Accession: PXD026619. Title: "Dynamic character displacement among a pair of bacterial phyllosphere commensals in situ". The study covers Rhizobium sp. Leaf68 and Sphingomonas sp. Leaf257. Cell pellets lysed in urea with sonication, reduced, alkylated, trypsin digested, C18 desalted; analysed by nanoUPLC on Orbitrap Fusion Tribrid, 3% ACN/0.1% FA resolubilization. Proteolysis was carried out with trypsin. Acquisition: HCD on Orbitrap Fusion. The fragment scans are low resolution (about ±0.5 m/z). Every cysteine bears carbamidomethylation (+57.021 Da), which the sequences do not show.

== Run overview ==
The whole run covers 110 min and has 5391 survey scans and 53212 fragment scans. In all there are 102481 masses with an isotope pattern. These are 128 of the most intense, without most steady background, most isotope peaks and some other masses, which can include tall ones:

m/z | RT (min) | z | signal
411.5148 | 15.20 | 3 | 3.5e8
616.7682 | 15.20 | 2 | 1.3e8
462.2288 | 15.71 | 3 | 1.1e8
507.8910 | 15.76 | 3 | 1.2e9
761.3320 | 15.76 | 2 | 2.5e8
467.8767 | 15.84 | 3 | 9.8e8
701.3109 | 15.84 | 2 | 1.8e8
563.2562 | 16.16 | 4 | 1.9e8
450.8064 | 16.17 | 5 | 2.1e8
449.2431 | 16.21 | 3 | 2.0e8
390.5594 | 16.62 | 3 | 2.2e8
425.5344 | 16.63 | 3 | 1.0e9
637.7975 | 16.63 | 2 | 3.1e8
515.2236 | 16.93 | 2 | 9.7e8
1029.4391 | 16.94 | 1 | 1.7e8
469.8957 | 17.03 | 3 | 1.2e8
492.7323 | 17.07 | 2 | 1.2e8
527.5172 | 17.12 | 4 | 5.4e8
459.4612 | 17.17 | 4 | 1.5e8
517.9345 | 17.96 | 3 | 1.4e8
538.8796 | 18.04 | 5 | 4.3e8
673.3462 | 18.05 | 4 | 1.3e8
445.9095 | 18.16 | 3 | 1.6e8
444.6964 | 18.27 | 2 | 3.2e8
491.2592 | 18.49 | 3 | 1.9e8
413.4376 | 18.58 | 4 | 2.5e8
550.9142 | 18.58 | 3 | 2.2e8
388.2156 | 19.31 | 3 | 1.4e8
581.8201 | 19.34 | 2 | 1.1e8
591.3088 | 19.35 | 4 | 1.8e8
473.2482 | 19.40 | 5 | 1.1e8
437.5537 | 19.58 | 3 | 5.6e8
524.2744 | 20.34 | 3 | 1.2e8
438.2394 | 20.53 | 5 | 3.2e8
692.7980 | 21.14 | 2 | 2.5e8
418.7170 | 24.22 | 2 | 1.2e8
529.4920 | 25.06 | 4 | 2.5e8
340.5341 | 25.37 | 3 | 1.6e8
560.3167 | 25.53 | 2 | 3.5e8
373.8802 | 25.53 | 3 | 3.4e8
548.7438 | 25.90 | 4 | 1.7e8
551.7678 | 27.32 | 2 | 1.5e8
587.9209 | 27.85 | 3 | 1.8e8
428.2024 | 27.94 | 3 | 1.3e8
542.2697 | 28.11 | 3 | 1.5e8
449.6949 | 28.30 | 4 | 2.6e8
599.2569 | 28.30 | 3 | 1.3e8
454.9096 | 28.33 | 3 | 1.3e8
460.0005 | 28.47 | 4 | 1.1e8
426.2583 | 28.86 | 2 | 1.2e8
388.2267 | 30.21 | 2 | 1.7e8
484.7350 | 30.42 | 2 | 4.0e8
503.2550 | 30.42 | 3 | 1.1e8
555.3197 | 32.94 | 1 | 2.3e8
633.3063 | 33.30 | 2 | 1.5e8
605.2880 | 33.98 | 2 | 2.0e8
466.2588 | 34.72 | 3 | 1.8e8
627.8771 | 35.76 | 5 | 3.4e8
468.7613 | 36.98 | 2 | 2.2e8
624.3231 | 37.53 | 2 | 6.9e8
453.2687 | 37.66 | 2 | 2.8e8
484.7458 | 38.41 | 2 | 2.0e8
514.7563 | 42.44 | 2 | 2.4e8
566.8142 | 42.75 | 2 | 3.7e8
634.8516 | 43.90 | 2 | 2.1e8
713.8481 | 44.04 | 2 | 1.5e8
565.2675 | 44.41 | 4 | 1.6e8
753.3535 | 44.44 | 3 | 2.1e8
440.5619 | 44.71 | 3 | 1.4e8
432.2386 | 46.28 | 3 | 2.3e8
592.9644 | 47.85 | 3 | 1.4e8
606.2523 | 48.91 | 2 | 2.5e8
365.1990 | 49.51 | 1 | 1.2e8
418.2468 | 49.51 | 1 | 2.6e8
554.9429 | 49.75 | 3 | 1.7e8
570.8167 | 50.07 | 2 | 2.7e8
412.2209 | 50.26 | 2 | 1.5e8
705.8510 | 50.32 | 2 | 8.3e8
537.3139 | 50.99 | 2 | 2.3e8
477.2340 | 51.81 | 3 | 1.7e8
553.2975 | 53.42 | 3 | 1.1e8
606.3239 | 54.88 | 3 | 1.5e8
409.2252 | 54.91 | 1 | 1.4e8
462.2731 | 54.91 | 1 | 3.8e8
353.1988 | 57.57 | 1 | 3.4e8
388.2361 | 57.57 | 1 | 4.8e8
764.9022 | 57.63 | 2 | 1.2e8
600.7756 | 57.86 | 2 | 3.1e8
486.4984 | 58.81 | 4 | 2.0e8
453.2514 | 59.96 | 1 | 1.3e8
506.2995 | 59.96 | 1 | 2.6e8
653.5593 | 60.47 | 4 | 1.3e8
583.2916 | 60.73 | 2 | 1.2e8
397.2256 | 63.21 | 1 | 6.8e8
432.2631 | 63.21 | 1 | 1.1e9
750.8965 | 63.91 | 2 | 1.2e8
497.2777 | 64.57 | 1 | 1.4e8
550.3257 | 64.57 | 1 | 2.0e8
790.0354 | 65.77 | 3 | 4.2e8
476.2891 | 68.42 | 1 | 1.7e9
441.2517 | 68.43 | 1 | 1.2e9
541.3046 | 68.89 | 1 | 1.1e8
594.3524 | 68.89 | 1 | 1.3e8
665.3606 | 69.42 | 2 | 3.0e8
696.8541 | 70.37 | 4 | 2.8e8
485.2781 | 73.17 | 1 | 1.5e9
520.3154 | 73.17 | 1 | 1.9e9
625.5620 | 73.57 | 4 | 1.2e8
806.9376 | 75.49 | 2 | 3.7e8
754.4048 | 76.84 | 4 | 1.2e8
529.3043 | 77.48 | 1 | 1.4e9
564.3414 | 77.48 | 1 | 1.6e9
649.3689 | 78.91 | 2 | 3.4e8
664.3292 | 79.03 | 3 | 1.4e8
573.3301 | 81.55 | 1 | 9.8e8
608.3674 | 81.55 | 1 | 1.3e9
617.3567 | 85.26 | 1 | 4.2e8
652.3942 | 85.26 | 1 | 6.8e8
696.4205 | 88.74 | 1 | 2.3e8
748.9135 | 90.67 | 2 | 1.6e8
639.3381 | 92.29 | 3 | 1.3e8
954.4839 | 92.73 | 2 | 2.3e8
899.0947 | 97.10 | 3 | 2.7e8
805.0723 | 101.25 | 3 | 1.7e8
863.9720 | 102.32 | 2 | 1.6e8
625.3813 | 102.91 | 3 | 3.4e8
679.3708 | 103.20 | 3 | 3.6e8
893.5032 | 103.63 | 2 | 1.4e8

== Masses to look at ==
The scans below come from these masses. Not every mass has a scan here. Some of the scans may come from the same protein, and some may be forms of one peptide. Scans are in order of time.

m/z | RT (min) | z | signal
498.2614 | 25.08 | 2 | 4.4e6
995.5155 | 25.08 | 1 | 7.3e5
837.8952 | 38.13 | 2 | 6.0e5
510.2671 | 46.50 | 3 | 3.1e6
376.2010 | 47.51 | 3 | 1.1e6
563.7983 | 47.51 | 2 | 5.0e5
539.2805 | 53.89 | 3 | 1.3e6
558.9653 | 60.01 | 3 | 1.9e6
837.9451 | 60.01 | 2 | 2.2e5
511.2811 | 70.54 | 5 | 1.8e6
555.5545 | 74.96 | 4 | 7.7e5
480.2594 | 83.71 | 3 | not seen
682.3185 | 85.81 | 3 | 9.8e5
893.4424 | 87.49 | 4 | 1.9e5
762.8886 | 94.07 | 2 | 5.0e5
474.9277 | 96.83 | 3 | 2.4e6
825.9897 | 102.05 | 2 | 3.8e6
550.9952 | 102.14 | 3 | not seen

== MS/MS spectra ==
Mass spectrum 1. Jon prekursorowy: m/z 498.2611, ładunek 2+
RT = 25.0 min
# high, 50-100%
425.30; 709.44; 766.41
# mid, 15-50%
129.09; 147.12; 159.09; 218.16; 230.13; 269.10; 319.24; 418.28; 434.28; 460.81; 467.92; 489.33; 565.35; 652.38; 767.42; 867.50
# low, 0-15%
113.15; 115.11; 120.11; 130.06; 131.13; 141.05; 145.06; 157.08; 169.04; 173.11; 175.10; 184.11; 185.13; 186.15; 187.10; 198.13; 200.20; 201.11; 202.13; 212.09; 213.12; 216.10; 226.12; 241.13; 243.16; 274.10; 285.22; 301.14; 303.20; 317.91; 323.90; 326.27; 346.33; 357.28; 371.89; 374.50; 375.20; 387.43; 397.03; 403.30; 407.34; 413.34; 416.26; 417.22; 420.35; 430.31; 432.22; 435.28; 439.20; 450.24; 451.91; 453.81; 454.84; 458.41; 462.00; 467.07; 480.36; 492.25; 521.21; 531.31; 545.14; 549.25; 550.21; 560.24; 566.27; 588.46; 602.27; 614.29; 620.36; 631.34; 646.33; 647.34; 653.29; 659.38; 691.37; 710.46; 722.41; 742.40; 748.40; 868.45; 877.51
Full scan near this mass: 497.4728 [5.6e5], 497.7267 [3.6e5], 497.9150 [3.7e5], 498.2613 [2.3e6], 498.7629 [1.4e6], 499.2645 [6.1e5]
ID: GATGGSFVTAK (99%)
From: UDP-N-acetylmuramoyl-tripeptide--D-alanyl-D-alanine ligase (murF, A0ABU5LRW9, Sphingomonas sanguinis)
Interpreted peaks: y8 = 766.41, y7 = 709.44, y9-H2O^2+ = 425.30, y3 = 319.24, b2 = 129.09, prec-H2O^2+ = 489.33, y6 = 652.38, y5 = 565.35, y1 = 147.12, y9^2+ = 434.28, y2 = 218.16, y9 = 867.50, y4 = 418.28, b4-H2O = 269.10, b3 = 230.13, y8 13C = 767.42, y7 13C = 710.46, b7-H2O = 560.24, y8-H2O = 748.40, b8-H2O = 659.38, b3-H2O = 212.09, immonium F = 120.11, a3 = 202.13, y6 13C = 653.29, y7-H2O = 691.37, y2-NH3 = 201.11, y5 13C = 566.27, y2-H2O = 200.20, y9 13C = 868.45

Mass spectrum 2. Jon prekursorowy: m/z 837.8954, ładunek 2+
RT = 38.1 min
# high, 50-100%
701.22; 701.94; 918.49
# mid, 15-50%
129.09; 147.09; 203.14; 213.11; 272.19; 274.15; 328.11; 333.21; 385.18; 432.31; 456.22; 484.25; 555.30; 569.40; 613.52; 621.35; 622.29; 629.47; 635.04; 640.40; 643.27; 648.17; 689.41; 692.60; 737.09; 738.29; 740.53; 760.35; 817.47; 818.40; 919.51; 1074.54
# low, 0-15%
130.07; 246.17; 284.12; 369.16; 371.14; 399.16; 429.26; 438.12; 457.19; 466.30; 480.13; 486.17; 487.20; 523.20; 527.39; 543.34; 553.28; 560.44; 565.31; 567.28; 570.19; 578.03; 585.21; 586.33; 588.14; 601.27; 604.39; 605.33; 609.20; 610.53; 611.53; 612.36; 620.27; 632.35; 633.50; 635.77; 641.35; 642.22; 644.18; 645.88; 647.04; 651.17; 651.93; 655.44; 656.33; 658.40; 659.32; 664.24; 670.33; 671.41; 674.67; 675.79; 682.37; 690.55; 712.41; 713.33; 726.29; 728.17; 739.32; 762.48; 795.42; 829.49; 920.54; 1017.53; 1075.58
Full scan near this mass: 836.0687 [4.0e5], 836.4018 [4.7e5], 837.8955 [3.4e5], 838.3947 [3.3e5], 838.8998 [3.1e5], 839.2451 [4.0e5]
ID: no reliable match

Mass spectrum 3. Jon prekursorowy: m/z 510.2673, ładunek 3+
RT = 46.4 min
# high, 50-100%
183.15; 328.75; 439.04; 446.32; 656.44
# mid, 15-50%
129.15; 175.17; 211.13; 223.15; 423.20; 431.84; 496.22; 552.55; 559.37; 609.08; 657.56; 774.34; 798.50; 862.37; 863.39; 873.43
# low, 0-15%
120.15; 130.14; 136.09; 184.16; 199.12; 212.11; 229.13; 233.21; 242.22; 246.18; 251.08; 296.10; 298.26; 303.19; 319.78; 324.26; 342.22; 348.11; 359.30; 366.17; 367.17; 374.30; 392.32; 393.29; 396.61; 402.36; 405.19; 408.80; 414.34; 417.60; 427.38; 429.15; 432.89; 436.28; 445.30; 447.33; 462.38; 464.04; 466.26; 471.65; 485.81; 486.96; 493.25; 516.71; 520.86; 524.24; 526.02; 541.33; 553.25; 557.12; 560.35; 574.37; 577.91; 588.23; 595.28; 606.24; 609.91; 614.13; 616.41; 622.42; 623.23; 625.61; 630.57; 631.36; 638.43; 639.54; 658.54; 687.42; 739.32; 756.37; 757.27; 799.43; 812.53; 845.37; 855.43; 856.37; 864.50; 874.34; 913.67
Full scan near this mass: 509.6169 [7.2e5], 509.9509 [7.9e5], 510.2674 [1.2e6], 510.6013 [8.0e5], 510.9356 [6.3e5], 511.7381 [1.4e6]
ID: SYNNHTGVPLSLAR (99%)
From: UDP-N-acetylmuramoyl-tripeptide--D-alanyl-D-alanine ligase (murF, A0ABU5LRW9, Sphingomonas sanguinis)
Interpreted peaks: y4 = 446.32, y6 = 656.44, y6^2+ = 328.75, b3^2+ = 183.15, y5 = 559.37, a2 = 223.15, y6 13C = 657.56, b7 = 774.34, b8 = 873.43, y1 = 175.17, immonium Y = 136.09, y4 13C = 447.33, b5 = 616.41, y5 13C = 560.35, y3 = 359.30, b7-H2O = 756.37, y8 = 812.53, y2-NH3 = 229.13, b8-H2O = 855.43, y9 = 913.67, y2 = 246.18, y5-H2O = 541.33, b2 = 251.08, y6-H2O = 638.43, y3-NH3 = 342.22, b8 13C = 874.34, b3-NH3 = 348.11

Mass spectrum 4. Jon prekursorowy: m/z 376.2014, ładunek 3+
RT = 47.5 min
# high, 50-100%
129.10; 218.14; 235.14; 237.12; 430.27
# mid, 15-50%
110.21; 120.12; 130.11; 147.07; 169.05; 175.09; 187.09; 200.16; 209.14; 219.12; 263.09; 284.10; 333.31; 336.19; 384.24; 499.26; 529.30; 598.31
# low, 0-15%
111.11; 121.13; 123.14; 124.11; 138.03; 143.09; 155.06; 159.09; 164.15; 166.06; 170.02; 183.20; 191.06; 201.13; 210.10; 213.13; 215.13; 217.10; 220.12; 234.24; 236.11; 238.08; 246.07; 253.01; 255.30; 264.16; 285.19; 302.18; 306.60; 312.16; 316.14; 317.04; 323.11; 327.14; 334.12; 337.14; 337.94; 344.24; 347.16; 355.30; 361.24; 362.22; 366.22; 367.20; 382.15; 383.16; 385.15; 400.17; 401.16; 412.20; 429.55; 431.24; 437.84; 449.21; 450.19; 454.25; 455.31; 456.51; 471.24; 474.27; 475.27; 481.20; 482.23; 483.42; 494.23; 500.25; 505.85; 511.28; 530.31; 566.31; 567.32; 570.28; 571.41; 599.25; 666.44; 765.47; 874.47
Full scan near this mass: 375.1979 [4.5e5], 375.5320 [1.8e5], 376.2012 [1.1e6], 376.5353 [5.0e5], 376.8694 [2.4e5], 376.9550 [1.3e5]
ID: VDFVHVPDAK (99%)
From: UDP-N-acetylmuramoyl-tripeptide--D-alanyl-D-alanine ligase (murF, A0ABU5LRW9, Sphingomonas sanguinis)
Interpreted peaks: y2 = 218.14, y4 = 430.27, y1-H2O = 129.10, y1 = 147.07, immonium F = 120.12, immonium H = 110.21, y3 = 333.31, y5 = 529.30, b5 = 598.31, a2 = 187.09, y2-H2O = 200.16, y4-H2O = 412.20, b2 = 215.13, y4 13C = 431.24, b3 = 362.22, y6 = 666.44, y7^2+ = 383.16, b5 13C = 599.25, y5 13C = 530.31, y7 = 765.47

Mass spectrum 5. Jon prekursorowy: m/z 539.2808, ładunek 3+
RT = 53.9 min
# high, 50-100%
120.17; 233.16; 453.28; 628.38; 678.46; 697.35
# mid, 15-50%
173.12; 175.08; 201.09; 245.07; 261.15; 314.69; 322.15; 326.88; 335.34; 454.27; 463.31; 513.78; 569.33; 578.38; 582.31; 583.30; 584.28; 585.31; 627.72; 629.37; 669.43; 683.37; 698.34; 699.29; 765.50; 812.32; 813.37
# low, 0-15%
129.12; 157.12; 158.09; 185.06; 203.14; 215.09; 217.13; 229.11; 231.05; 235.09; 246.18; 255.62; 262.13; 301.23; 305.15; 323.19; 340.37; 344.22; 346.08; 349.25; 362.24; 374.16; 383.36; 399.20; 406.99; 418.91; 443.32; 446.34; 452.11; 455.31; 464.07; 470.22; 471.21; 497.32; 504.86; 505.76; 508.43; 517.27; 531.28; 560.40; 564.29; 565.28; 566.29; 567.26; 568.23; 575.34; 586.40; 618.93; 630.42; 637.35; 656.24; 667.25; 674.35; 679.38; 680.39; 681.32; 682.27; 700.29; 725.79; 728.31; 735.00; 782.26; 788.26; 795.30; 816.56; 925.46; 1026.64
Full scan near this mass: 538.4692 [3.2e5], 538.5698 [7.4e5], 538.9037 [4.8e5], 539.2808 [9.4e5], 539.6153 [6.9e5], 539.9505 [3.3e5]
ID: FLTVETCHPGSIVR (99%)
From: Alpha-E domain-containing protein (N4G62_17935, A0ABU5LVF8, Sphingomonas sanguinis)
Interpreted peaks: y6 = 628.38, immonium F = 120.17, y12^2+ = 678.46, a2 = 233.16, y10^2+ = 578.38, y1 = 175.08, b2 = 261.15, y7 = 765.50, y11^2+ = 627.72, y9^2+ = 513.78, y6 13C = 629.37, y6^2+ = 314.69, y8^2+ = 463.31, y13^2+ = 735.00, y8 = 925.46, y7^2+ = 383.36, y5 = 531.28, y9 = 1026.64, b3-H2O = 344.22, b4-H2O = 443.32, y1-H2O = 157.12, b3 = 362.24

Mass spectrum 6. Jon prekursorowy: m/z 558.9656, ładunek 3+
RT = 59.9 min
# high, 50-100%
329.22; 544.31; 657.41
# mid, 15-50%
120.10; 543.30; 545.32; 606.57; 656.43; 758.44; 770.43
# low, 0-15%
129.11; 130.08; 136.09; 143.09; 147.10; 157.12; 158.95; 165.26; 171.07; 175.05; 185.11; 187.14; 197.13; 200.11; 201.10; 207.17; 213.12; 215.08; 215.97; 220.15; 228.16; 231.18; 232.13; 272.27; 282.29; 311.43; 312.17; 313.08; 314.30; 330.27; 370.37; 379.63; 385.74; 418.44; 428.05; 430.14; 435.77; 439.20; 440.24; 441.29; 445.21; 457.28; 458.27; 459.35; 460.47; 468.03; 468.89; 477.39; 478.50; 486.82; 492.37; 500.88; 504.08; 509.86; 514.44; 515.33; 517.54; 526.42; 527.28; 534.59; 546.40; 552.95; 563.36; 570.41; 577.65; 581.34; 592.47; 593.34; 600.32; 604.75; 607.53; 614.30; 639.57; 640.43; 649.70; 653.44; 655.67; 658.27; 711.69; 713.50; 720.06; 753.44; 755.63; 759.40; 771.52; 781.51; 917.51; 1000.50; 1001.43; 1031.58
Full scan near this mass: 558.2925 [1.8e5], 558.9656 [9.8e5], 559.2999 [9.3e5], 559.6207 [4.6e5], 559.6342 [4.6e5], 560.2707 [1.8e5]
ID: LGDKELNFTLSQPGR (99%)
From: UDP-N-acetylmuramoyl-tripeptide--D-alanyl-D-alanine ligase (murF, A0ABU5LRW9, Sphingomonas sanguinis)
Interpreted peaks: y5 = 544.31, y6 = 657.41, y3 = 329.22, immonium F = 120.10, y7 = 758.44, b7 = 770.43, b6 = 656.43, b5 = 543.30, y5 13C = 545.32, b9-H2O^2+ = 500.88, prec-H2O^3+ = 552.95, y3-NH3 = 312.17, b8 = 917.51, y4 = 457.28, y7 13C = 759.40, y1 = 175.05, b9^2+ = 509.86, b7^2+ = 385.74, y6 13C = 658.27, b7 13C = 771.52, b2 = 171.07, y4 13C = 458.27, y2 = 232.13, y1-H2O = 157.12

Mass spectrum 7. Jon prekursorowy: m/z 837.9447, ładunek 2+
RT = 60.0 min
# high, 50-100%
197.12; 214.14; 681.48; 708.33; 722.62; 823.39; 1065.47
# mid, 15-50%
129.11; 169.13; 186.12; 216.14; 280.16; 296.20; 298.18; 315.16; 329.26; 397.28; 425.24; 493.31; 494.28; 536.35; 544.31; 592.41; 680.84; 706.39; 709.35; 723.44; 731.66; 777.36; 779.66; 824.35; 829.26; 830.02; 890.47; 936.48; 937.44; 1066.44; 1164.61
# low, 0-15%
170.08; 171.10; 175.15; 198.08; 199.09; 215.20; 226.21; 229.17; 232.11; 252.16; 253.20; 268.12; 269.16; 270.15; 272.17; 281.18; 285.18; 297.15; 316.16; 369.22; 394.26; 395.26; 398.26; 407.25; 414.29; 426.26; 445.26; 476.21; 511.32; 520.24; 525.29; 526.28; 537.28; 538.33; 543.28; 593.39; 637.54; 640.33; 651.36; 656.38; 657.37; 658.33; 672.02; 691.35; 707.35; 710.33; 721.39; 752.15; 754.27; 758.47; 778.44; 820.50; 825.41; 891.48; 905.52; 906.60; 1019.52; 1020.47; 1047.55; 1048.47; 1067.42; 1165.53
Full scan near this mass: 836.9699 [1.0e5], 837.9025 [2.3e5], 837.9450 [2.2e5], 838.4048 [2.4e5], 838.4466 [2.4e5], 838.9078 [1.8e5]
Same neutral mass as scan 6, in a different charge state and at about the same time. Shared peaks include that scan's b5, b6, y1, y2, y3, y5, y6 and y7.
ID: LGDKELNFTLSQPGR (90%)
From: UDP-N-acetylmuramoyl-tripeptide--D-alanyl-D-alanine ligase (murF, A0ABU5LRW9, Sphingomonas sanguinis)
Interpreted peaks: y2-H2O = 214.14, b13^2+ = 722.62, prec-H2O^2+ = 829.26, y3 = 329.26, b4-NH3 = 397.28, y5 = 544.31, y1 = 175.15, y6 = 657.37, b5 = 543.28, y7 = 758.47, b5-NH3 or y5-H2O = 526.28, y9 = 1019.52, b2 = 171.10, b5-H2O = 525.29, b6 = 656.38, b3-H2O = 268.12, y8 = 905.52, b4 = 414.29, y6-NH3 = 640.33, y2 = 232.11

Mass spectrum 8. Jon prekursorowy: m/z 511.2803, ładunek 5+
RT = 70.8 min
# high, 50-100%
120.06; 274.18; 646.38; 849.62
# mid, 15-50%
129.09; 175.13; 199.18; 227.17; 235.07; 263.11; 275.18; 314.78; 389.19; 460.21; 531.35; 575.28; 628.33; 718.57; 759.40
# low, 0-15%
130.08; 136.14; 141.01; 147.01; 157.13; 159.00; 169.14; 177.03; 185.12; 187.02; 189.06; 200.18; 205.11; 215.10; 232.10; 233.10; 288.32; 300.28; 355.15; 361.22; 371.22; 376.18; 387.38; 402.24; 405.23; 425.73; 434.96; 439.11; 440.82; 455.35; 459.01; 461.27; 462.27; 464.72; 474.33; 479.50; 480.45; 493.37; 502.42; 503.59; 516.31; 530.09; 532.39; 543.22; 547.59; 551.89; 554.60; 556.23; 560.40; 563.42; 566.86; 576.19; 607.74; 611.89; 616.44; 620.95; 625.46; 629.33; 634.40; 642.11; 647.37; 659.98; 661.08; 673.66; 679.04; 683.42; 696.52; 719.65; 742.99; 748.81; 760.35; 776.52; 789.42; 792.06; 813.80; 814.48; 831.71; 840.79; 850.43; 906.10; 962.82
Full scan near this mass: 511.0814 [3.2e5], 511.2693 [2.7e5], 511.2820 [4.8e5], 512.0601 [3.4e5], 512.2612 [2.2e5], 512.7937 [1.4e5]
ID: LIAAAKPHADRIVTFGFDPAADVR isolated at M+1 (99%)
From: UDP-N-acetylmuramoyl-tripeptide--D-alanyl-D-alanine ligase (murF, A0ABU5LRW9, Sphingomonas sanguinis)
Interpreted peaks: y2 = 274.18, immonium F = 120.06, a2 = 199.18, y4 = 460.21, y6^2+ = 314.78, y5 = 531.35, y6 = 628.33, y1 = 175.13, b2 = 227.17, y3 = 389.19, y9^2+ = 474.33, b13^2+ = 679.04, b16^2+ = 831.71, y3-H2O = 371.22, y4 13C = 461.27, y1-H2O = 157.13, y5 13C = 532.39

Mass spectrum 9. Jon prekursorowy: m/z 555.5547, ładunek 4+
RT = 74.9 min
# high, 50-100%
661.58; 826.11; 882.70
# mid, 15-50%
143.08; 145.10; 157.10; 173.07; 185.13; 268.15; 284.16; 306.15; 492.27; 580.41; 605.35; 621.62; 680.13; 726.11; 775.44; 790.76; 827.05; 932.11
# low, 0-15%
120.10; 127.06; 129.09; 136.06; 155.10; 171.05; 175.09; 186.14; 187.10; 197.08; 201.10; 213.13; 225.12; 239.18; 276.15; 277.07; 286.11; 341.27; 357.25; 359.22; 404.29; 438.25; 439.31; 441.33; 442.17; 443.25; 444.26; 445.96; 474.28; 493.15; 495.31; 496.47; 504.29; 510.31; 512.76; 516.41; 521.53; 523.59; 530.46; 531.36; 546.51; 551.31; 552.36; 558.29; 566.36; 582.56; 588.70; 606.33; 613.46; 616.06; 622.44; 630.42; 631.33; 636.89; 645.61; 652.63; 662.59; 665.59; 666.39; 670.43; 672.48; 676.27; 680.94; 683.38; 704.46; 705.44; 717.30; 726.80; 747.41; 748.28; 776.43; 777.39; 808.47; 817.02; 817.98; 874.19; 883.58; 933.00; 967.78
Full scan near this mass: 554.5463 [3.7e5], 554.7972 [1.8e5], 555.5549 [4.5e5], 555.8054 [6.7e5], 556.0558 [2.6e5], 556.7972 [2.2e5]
ID: ATLAVLAEEPGRHVAVLGEMR (99%)
From: UDP-N-acetylmuramoyl-tripeptide--D-alanyl-D-alanine ligase (murF, A0ABU5LRW9, Sphingomonas sanguinis)
Interpreted peaks: y12^2+ = 661.58, y15^2+ = 826.11, y16^2+ = 882.70, y14^2+ = 790.76, y13^2+ = 726.11, y5 = 605.35, b2 = 173.07, y2 = 306.15, b3-H2O = 268.15, a2 = 145.10, y4 = 492.27, y7 = 775.44, y17^2+ = 932.11, y1-H2O = 157.10, y16^3+ = 588.70, y18^2+ = 967.78, y18^3+ = 645.61, b3 = 286.11, y6 = 704.46, y5 13C = 606.33, b2-H2O = 155.10, b4 = 357.25, y1 = 175.09, y4-H2O = 474.28, y7 13C = 776.43, y4 13C = 493.15, y6 13C = 705.44

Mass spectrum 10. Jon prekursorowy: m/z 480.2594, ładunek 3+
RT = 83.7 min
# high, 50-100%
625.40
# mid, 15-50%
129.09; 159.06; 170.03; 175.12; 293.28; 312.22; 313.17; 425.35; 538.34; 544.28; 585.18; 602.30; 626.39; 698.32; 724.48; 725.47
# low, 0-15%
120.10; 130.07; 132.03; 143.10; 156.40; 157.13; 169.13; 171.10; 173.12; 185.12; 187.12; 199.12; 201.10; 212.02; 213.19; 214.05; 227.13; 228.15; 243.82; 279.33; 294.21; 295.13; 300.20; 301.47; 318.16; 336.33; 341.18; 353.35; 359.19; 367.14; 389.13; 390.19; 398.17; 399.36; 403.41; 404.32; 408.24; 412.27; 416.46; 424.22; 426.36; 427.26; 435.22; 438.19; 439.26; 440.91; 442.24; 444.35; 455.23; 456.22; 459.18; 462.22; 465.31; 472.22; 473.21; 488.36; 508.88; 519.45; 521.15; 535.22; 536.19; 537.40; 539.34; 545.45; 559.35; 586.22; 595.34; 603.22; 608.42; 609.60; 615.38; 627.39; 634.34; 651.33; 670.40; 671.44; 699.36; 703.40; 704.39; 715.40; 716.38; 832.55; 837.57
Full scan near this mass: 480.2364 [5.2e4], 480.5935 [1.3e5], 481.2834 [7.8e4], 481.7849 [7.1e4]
ID: WGPNM[+15.9949]LVSILHR (99%)
From: Succinate dehydrogenase cytochrome b556 subunit (sdhC, A0A7Y7QTM8, Sphingomonas sanguinis)
Interpreted peaks: y5 = 625.40, y3 = 425.35, y5 13C = 626.39, immonium W = 159.06, y1 = 175.12, y4 = 538.34, y6 = 724.48, y2 = 312.22, b5 = 602.30, b6 = 715.40, y3 13C = 426.36, b4 = 455.23, b4-NH3 = 438.19, y5-NH3 = 608.42, y4 13C = 539.34, y3^2+ = 213.19, y7 = 837.57, b5 13C = 603.22, b3 = 341.18, b6 13C = 716.38

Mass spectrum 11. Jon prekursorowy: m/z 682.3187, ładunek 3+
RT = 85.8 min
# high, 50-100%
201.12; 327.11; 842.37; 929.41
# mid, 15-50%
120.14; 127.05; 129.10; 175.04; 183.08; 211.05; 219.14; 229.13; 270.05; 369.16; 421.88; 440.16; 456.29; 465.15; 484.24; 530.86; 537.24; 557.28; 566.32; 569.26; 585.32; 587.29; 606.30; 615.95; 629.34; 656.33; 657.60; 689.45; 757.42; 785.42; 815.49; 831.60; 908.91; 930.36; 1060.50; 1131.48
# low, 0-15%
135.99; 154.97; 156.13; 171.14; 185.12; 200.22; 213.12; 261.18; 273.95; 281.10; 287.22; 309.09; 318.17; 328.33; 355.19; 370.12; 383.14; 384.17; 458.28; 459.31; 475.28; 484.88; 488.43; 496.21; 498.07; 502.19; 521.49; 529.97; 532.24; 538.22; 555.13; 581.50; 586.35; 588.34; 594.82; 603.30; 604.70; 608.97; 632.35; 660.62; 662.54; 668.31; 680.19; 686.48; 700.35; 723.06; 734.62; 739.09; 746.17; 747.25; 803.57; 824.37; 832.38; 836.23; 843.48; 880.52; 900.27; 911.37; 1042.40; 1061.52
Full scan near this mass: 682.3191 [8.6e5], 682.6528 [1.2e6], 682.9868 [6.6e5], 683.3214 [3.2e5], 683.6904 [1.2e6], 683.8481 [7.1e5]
ID: EVGPGDLFVAMSGEATDGHR (99%)
From: UDP-N-acetylmuramoyl-tripeptide--D-alanyl-D-alanine ligase (murF, A0ABU5LRW9, Sphingomonas sanguinis)
Interpreted peaks: a2 = 201.12, y9 = 929.41, y8 = 842.37, y5 = 585.32, y6 = 656.33, y3 = 369.16, y11^2+ = 566.32, y18^2+ = 908.91, y10^2+ = 530.86, y1 = 175.04, y13^2+ = 689.45, y9^2+ = 465.15, y10 = 1060.50, y17^3+ = 587.29, y4 = 484.24, immonium F = 120.14, y12^2+ = 615.95, b6-H2O = 537.24, y8^2+ = 421.88, y7 = 785.42, y11 = 1131.48, b5 = 440.16, y9 13C = 930.36, b8 = 815.49, b2 = 229.13, y8 13C = 843.48, y17^2+ = 880.52, b4 = 383.14, b7 = 668.31, y3 13C = 370.12, b6-H2O 13C = 538.22, y14^2+ = 746.17, a4 = 355.19, y8-H2O = 824.37, y9-H2O = 911.37, y10 13C = 1061.52, y15^2+ = 803.57, y5 13C = 586.35

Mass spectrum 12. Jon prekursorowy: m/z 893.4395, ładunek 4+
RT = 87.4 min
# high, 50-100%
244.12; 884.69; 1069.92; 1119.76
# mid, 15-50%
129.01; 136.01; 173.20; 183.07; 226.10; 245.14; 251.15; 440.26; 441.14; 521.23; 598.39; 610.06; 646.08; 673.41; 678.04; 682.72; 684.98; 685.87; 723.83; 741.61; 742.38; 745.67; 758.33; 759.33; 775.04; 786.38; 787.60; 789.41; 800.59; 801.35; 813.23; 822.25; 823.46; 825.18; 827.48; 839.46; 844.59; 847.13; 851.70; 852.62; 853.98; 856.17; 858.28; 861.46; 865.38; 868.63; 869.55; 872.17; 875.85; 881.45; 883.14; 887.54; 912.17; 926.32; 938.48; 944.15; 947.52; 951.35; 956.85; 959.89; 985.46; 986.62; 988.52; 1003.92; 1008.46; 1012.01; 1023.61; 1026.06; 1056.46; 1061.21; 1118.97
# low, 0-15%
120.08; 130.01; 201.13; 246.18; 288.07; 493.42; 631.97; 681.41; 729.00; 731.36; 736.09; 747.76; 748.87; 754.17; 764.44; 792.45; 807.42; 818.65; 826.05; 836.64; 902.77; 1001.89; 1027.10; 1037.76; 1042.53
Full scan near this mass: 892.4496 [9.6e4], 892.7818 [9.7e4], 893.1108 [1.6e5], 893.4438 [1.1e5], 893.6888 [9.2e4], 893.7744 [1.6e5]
ID: no confident match

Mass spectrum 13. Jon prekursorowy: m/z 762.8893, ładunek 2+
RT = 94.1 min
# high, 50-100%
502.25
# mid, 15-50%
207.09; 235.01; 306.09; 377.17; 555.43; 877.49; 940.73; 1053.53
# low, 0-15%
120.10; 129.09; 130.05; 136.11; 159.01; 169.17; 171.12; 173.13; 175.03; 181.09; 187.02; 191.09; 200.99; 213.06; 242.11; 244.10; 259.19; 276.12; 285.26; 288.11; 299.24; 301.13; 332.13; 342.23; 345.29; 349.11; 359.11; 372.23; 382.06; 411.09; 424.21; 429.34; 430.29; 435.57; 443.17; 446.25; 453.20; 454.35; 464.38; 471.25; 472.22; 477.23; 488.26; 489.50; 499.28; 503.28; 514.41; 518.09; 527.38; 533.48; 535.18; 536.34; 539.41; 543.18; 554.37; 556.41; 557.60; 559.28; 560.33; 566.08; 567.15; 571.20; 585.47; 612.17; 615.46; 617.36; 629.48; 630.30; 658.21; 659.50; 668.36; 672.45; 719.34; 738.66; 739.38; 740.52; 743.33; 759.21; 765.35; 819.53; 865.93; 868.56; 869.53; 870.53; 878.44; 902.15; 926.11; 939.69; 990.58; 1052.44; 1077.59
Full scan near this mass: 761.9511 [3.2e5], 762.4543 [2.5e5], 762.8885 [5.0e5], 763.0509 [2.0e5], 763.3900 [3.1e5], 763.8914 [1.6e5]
ID: SFAAASLLFDPETR (99%)
From: Phytoene synthase (NS319_15640, A0A147HT86, Sphingomonas sanguinis)
Interpreted peaks: y4 = 502.25, y7 = 877.49, b3 = 306.09, a2 = 207.09, b2 = 235.01, b4 = 377.17, immonium F = 120.10, y9 = 1077.59, y1 = 175.03, y5 = 617.36, y4 13C = 503.28, y7 13C = 878.44, y2 = 276.12, y8 = 990.58, b4-H2O = 359.11, b5-H2O or y7-H2O^2+ = 430.29, b7-H2O = 630.30, a4 = 349.11, b3-H2O = 288.11, b6 = 535.18, y2-NH3 = 259.19, b8-H2O = 743.33, y13^2+ = 719.34

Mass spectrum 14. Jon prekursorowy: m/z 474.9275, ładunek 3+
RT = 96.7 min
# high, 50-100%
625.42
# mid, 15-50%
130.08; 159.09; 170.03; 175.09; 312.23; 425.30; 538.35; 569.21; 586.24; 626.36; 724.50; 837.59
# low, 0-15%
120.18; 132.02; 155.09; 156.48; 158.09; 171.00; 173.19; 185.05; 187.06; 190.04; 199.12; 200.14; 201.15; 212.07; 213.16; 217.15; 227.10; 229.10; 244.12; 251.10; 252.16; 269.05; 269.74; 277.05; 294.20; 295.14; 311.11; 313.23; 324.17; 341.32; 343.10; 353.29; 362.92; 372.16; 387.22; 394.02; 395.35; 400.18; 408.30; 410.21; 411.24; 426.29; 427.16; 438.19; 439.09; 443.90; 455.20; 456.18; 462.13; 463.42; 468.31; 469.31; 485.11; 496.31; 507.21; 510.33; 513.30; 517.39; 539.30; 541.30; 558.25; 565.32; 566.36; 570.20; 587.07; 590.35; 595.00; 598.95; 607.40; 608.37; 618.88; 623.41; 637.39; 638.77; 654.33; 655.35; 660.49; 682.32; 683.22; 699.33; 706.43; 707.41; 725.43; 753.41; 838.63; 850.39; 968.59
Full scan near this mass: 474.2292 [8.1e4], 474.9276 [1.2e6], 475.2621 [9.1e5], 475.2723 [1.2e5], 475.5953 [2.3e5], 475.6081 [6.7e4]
Against scan 10, the neutral mass is about 16.00 Da lighter. The peaks in common include that scan's b4, y1, y2, y3, y4, y5, y6 and y7. Moved by the same mass: scan 10's b5 to 586.24, b6 to 699.33.
ID: WGPNMLVSILHR (99%)
From: Succinate dehydrogenase cytochrome b556 subunit (sdhC, A0A7Y7QTM8, Sphingomonas sanguinis)
Interpreted peaks: y5 = 625.42, y6 = 724.50, immonium W = 159.09, y3 = 425.30, b5-NH3 = 569.21, y1 = 175.09, y4 = 538.35, y2 = 312.23, y5 13C = 626.36, y7 = 837.59, b5 = 586.24, b6-NH3 = 682.32, y6 13C = 725.43, b4-NH3 = 438.19, b4 = 455.20, b6 = 699.33, y8 = 968.59, y3 13C = 426.29, b5-NH3 13C = 570.20, y10^2+ = 590.35, y5-H2O = 607.40, y3-NH3 = 408.30, y7 13C = 838.63, y11^2+ = 618.88, b2 = 244.12, b5 13C = 587.07, y4 13C = 539.30, b6-NH3 13C = 683.22

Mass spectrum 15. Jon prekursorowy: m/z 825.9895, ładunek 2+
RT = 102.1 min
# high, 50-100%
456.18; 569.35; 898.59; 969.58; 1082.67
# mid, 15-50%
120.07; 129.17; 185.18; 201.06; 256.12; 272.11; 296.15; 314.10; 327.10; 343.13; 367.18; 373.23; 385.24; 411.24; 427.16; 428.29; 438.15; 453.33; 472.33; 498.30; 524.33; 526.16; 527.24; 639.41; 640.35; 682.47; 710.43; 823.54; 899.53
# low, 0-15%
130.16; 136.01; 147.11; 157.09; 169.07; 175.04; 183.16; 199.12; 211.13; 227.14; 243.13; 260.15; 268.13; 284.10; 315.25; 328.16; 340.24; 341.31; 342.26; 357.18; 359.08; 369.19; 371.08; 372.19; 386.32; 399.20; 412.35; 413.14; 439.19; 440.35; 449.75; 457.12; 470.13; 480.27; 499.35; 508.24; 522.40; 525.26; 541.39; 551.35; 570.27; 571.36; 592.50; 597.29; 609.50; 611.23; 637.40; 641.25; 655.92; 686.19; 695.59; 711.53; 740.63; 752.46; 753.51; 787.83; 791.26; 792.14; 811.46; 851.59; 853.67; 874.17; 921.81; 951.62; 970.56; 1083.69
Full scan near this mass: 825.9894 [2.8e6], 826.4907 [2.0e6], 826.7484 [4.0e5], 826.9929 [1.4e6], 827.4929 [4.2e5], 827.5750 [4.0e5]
ID: EALAAIIAPDDVVLIK (99%)
From: UDP-N-acetylmuramoyl-tripeptide--D-alanyl-D-alanine ligase (murF, A0ABU5LRW9, Sphingomonas sanguinis)
Interpreted peaks: y8 = 898.59, b5 = 456.18, y9 = 969.58, y10 = 1082.67, b6 = 569.35, b2 = 201.06, b4 = 385.24, b4-H2O = 367.18, b3 = 314.10, b3-H2O = 296.15, y4 = 472.33, a5 = 428.29, y8 13C = 899.53, b7 = 682.47, y3 = 373.23, a6 = 541.39, y5 = 571.36, y9 13C = 970.56, b6-H2O = 551.35, a4 = 357.18, b2-H2O = 183.16, y10 13C = 1083.69, b5 13C = 457.12, b6 13C = 570.27, y8^2+ = 449.75, y1 = 147.11, y2 = 260.15, b8 = 753.51, b4 13C = 386.32, y9-H2O = 951.62

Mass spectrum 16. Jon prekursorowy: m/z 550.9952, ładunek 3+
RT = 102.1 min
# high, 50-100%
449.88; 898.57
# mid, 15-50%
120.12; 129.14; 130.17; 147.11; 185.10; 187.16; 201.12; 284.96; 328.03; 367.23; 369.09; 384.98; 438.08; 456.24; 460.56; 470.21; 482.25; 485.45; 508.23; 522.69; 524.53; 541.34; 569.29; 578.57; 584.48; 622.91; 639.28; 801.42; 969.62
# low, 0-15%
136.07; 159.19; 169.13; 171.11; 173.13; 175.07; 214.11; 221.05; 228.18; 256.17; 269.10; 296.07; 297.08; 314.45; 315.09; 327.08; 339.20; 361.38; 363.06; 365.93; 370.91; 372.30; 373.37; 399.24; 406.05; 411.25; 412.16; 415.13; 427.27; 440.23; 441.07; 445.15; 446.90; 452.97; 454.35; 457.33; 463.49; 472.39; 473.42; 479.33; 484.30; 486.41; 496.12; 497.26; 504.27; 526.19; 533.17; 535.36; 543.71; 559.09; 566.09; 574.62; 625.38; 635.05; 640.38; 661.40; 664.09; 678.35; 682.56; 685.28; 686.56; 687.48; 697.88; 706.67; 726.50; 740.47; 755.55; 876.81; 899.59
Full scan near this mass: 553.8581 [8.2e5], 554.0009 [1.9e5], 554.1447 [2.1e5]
The same neutral mass as scan 15, at another charge and at about the same time. Recurring here: that scan's b2, b5, b6, y1, y4, y8, y8^2+ and y9.
ID: EALAAIIAPDDVVLIK (99%)
From: UDP-N-acetylmuramoyl-tripeptide--D-alanyl-D-alanine ligase (murF, A0ABU5LRW9, Sphingomonas sanguinis)
Interpreted peaks: y8^2+ = 449.88, y8 = 898.57, b5 = 456.24, b6 = 569.29, b4-H2O = 367.23, y1 = 147.11, y7 = 801.42, y9^2+ = 485.45, b2 = 201.12, y9 = 969.62, y8 13C = 899.59, b5 13C = 457.33, y4-H2O = 454.35, y4 = 472.39

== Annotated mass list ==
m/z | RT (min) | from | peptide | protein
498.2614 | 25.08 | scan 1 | GATGGSFVTAK | murF
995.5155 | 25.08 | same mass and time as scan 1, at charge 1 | GATGGSFVTAK | murF
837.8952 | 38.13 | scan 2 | unknown | -
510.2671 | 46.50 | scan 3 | SYNNHTGVPLSLAR | murF
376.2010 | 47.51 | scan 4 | VDFVHVPDAK | murF
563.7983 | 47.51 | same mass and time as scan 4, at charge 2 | VDFVHVPDAK | murF
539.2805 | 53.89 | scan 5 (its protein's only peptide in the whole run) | FLTVETCHPGSIVR | Alpha-E domain-containing protein (A0ABU5LVF8) (rests on one peptide)
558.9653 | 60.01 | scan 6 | LGDKELNFTLSQPGR | murF
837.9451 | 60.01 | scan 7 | LGDKELNFTLSQPGR | murF
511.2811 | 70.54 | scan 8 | LIAAAKPHADRIVTFGFDPAADVR isolated at M+1 | murF
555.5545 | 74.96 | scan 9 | ATLAVLAEEPGRHVAVLGEMR | murF
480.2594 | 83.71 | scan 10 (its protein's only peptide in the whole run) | WGPNM[+15.9949]LVSILHR | sdhC (rests on one peptide)
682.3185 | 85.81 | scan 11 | EVGPGDLFVAMSGEATDGHR | murF
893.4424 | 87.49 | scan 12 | unknown | -
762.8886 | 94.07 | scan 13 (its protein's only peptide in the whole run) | SFAAASLLFDPETR | Phytoene synthase (A0A147HT86) (rests on one peptide)
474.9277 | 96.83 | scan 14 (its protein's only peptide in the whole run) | WGPNMLVSILHR | sdhC (rests on one peptide)
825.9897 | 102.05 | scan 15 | EALAAIIAPDDVVLIK | murF
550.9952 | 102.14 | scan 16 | EALAAIIAPDDVVLIK | murF

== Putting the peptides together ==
- Scans 1, 3, 4, 6, 7, 8, 9, 11, 15 and 16: 8 peptides of UDP-N-acetylmuramoyl-tripeptide--D-alanyl-D-alanine ligase (murF, A0ABU5LRW9, Sphingomonas sanguinis). These scans cover residues 32-51, 133-146, 226-249, 256-281, 343-363, 406-415 and 419-434 of its 457 residues.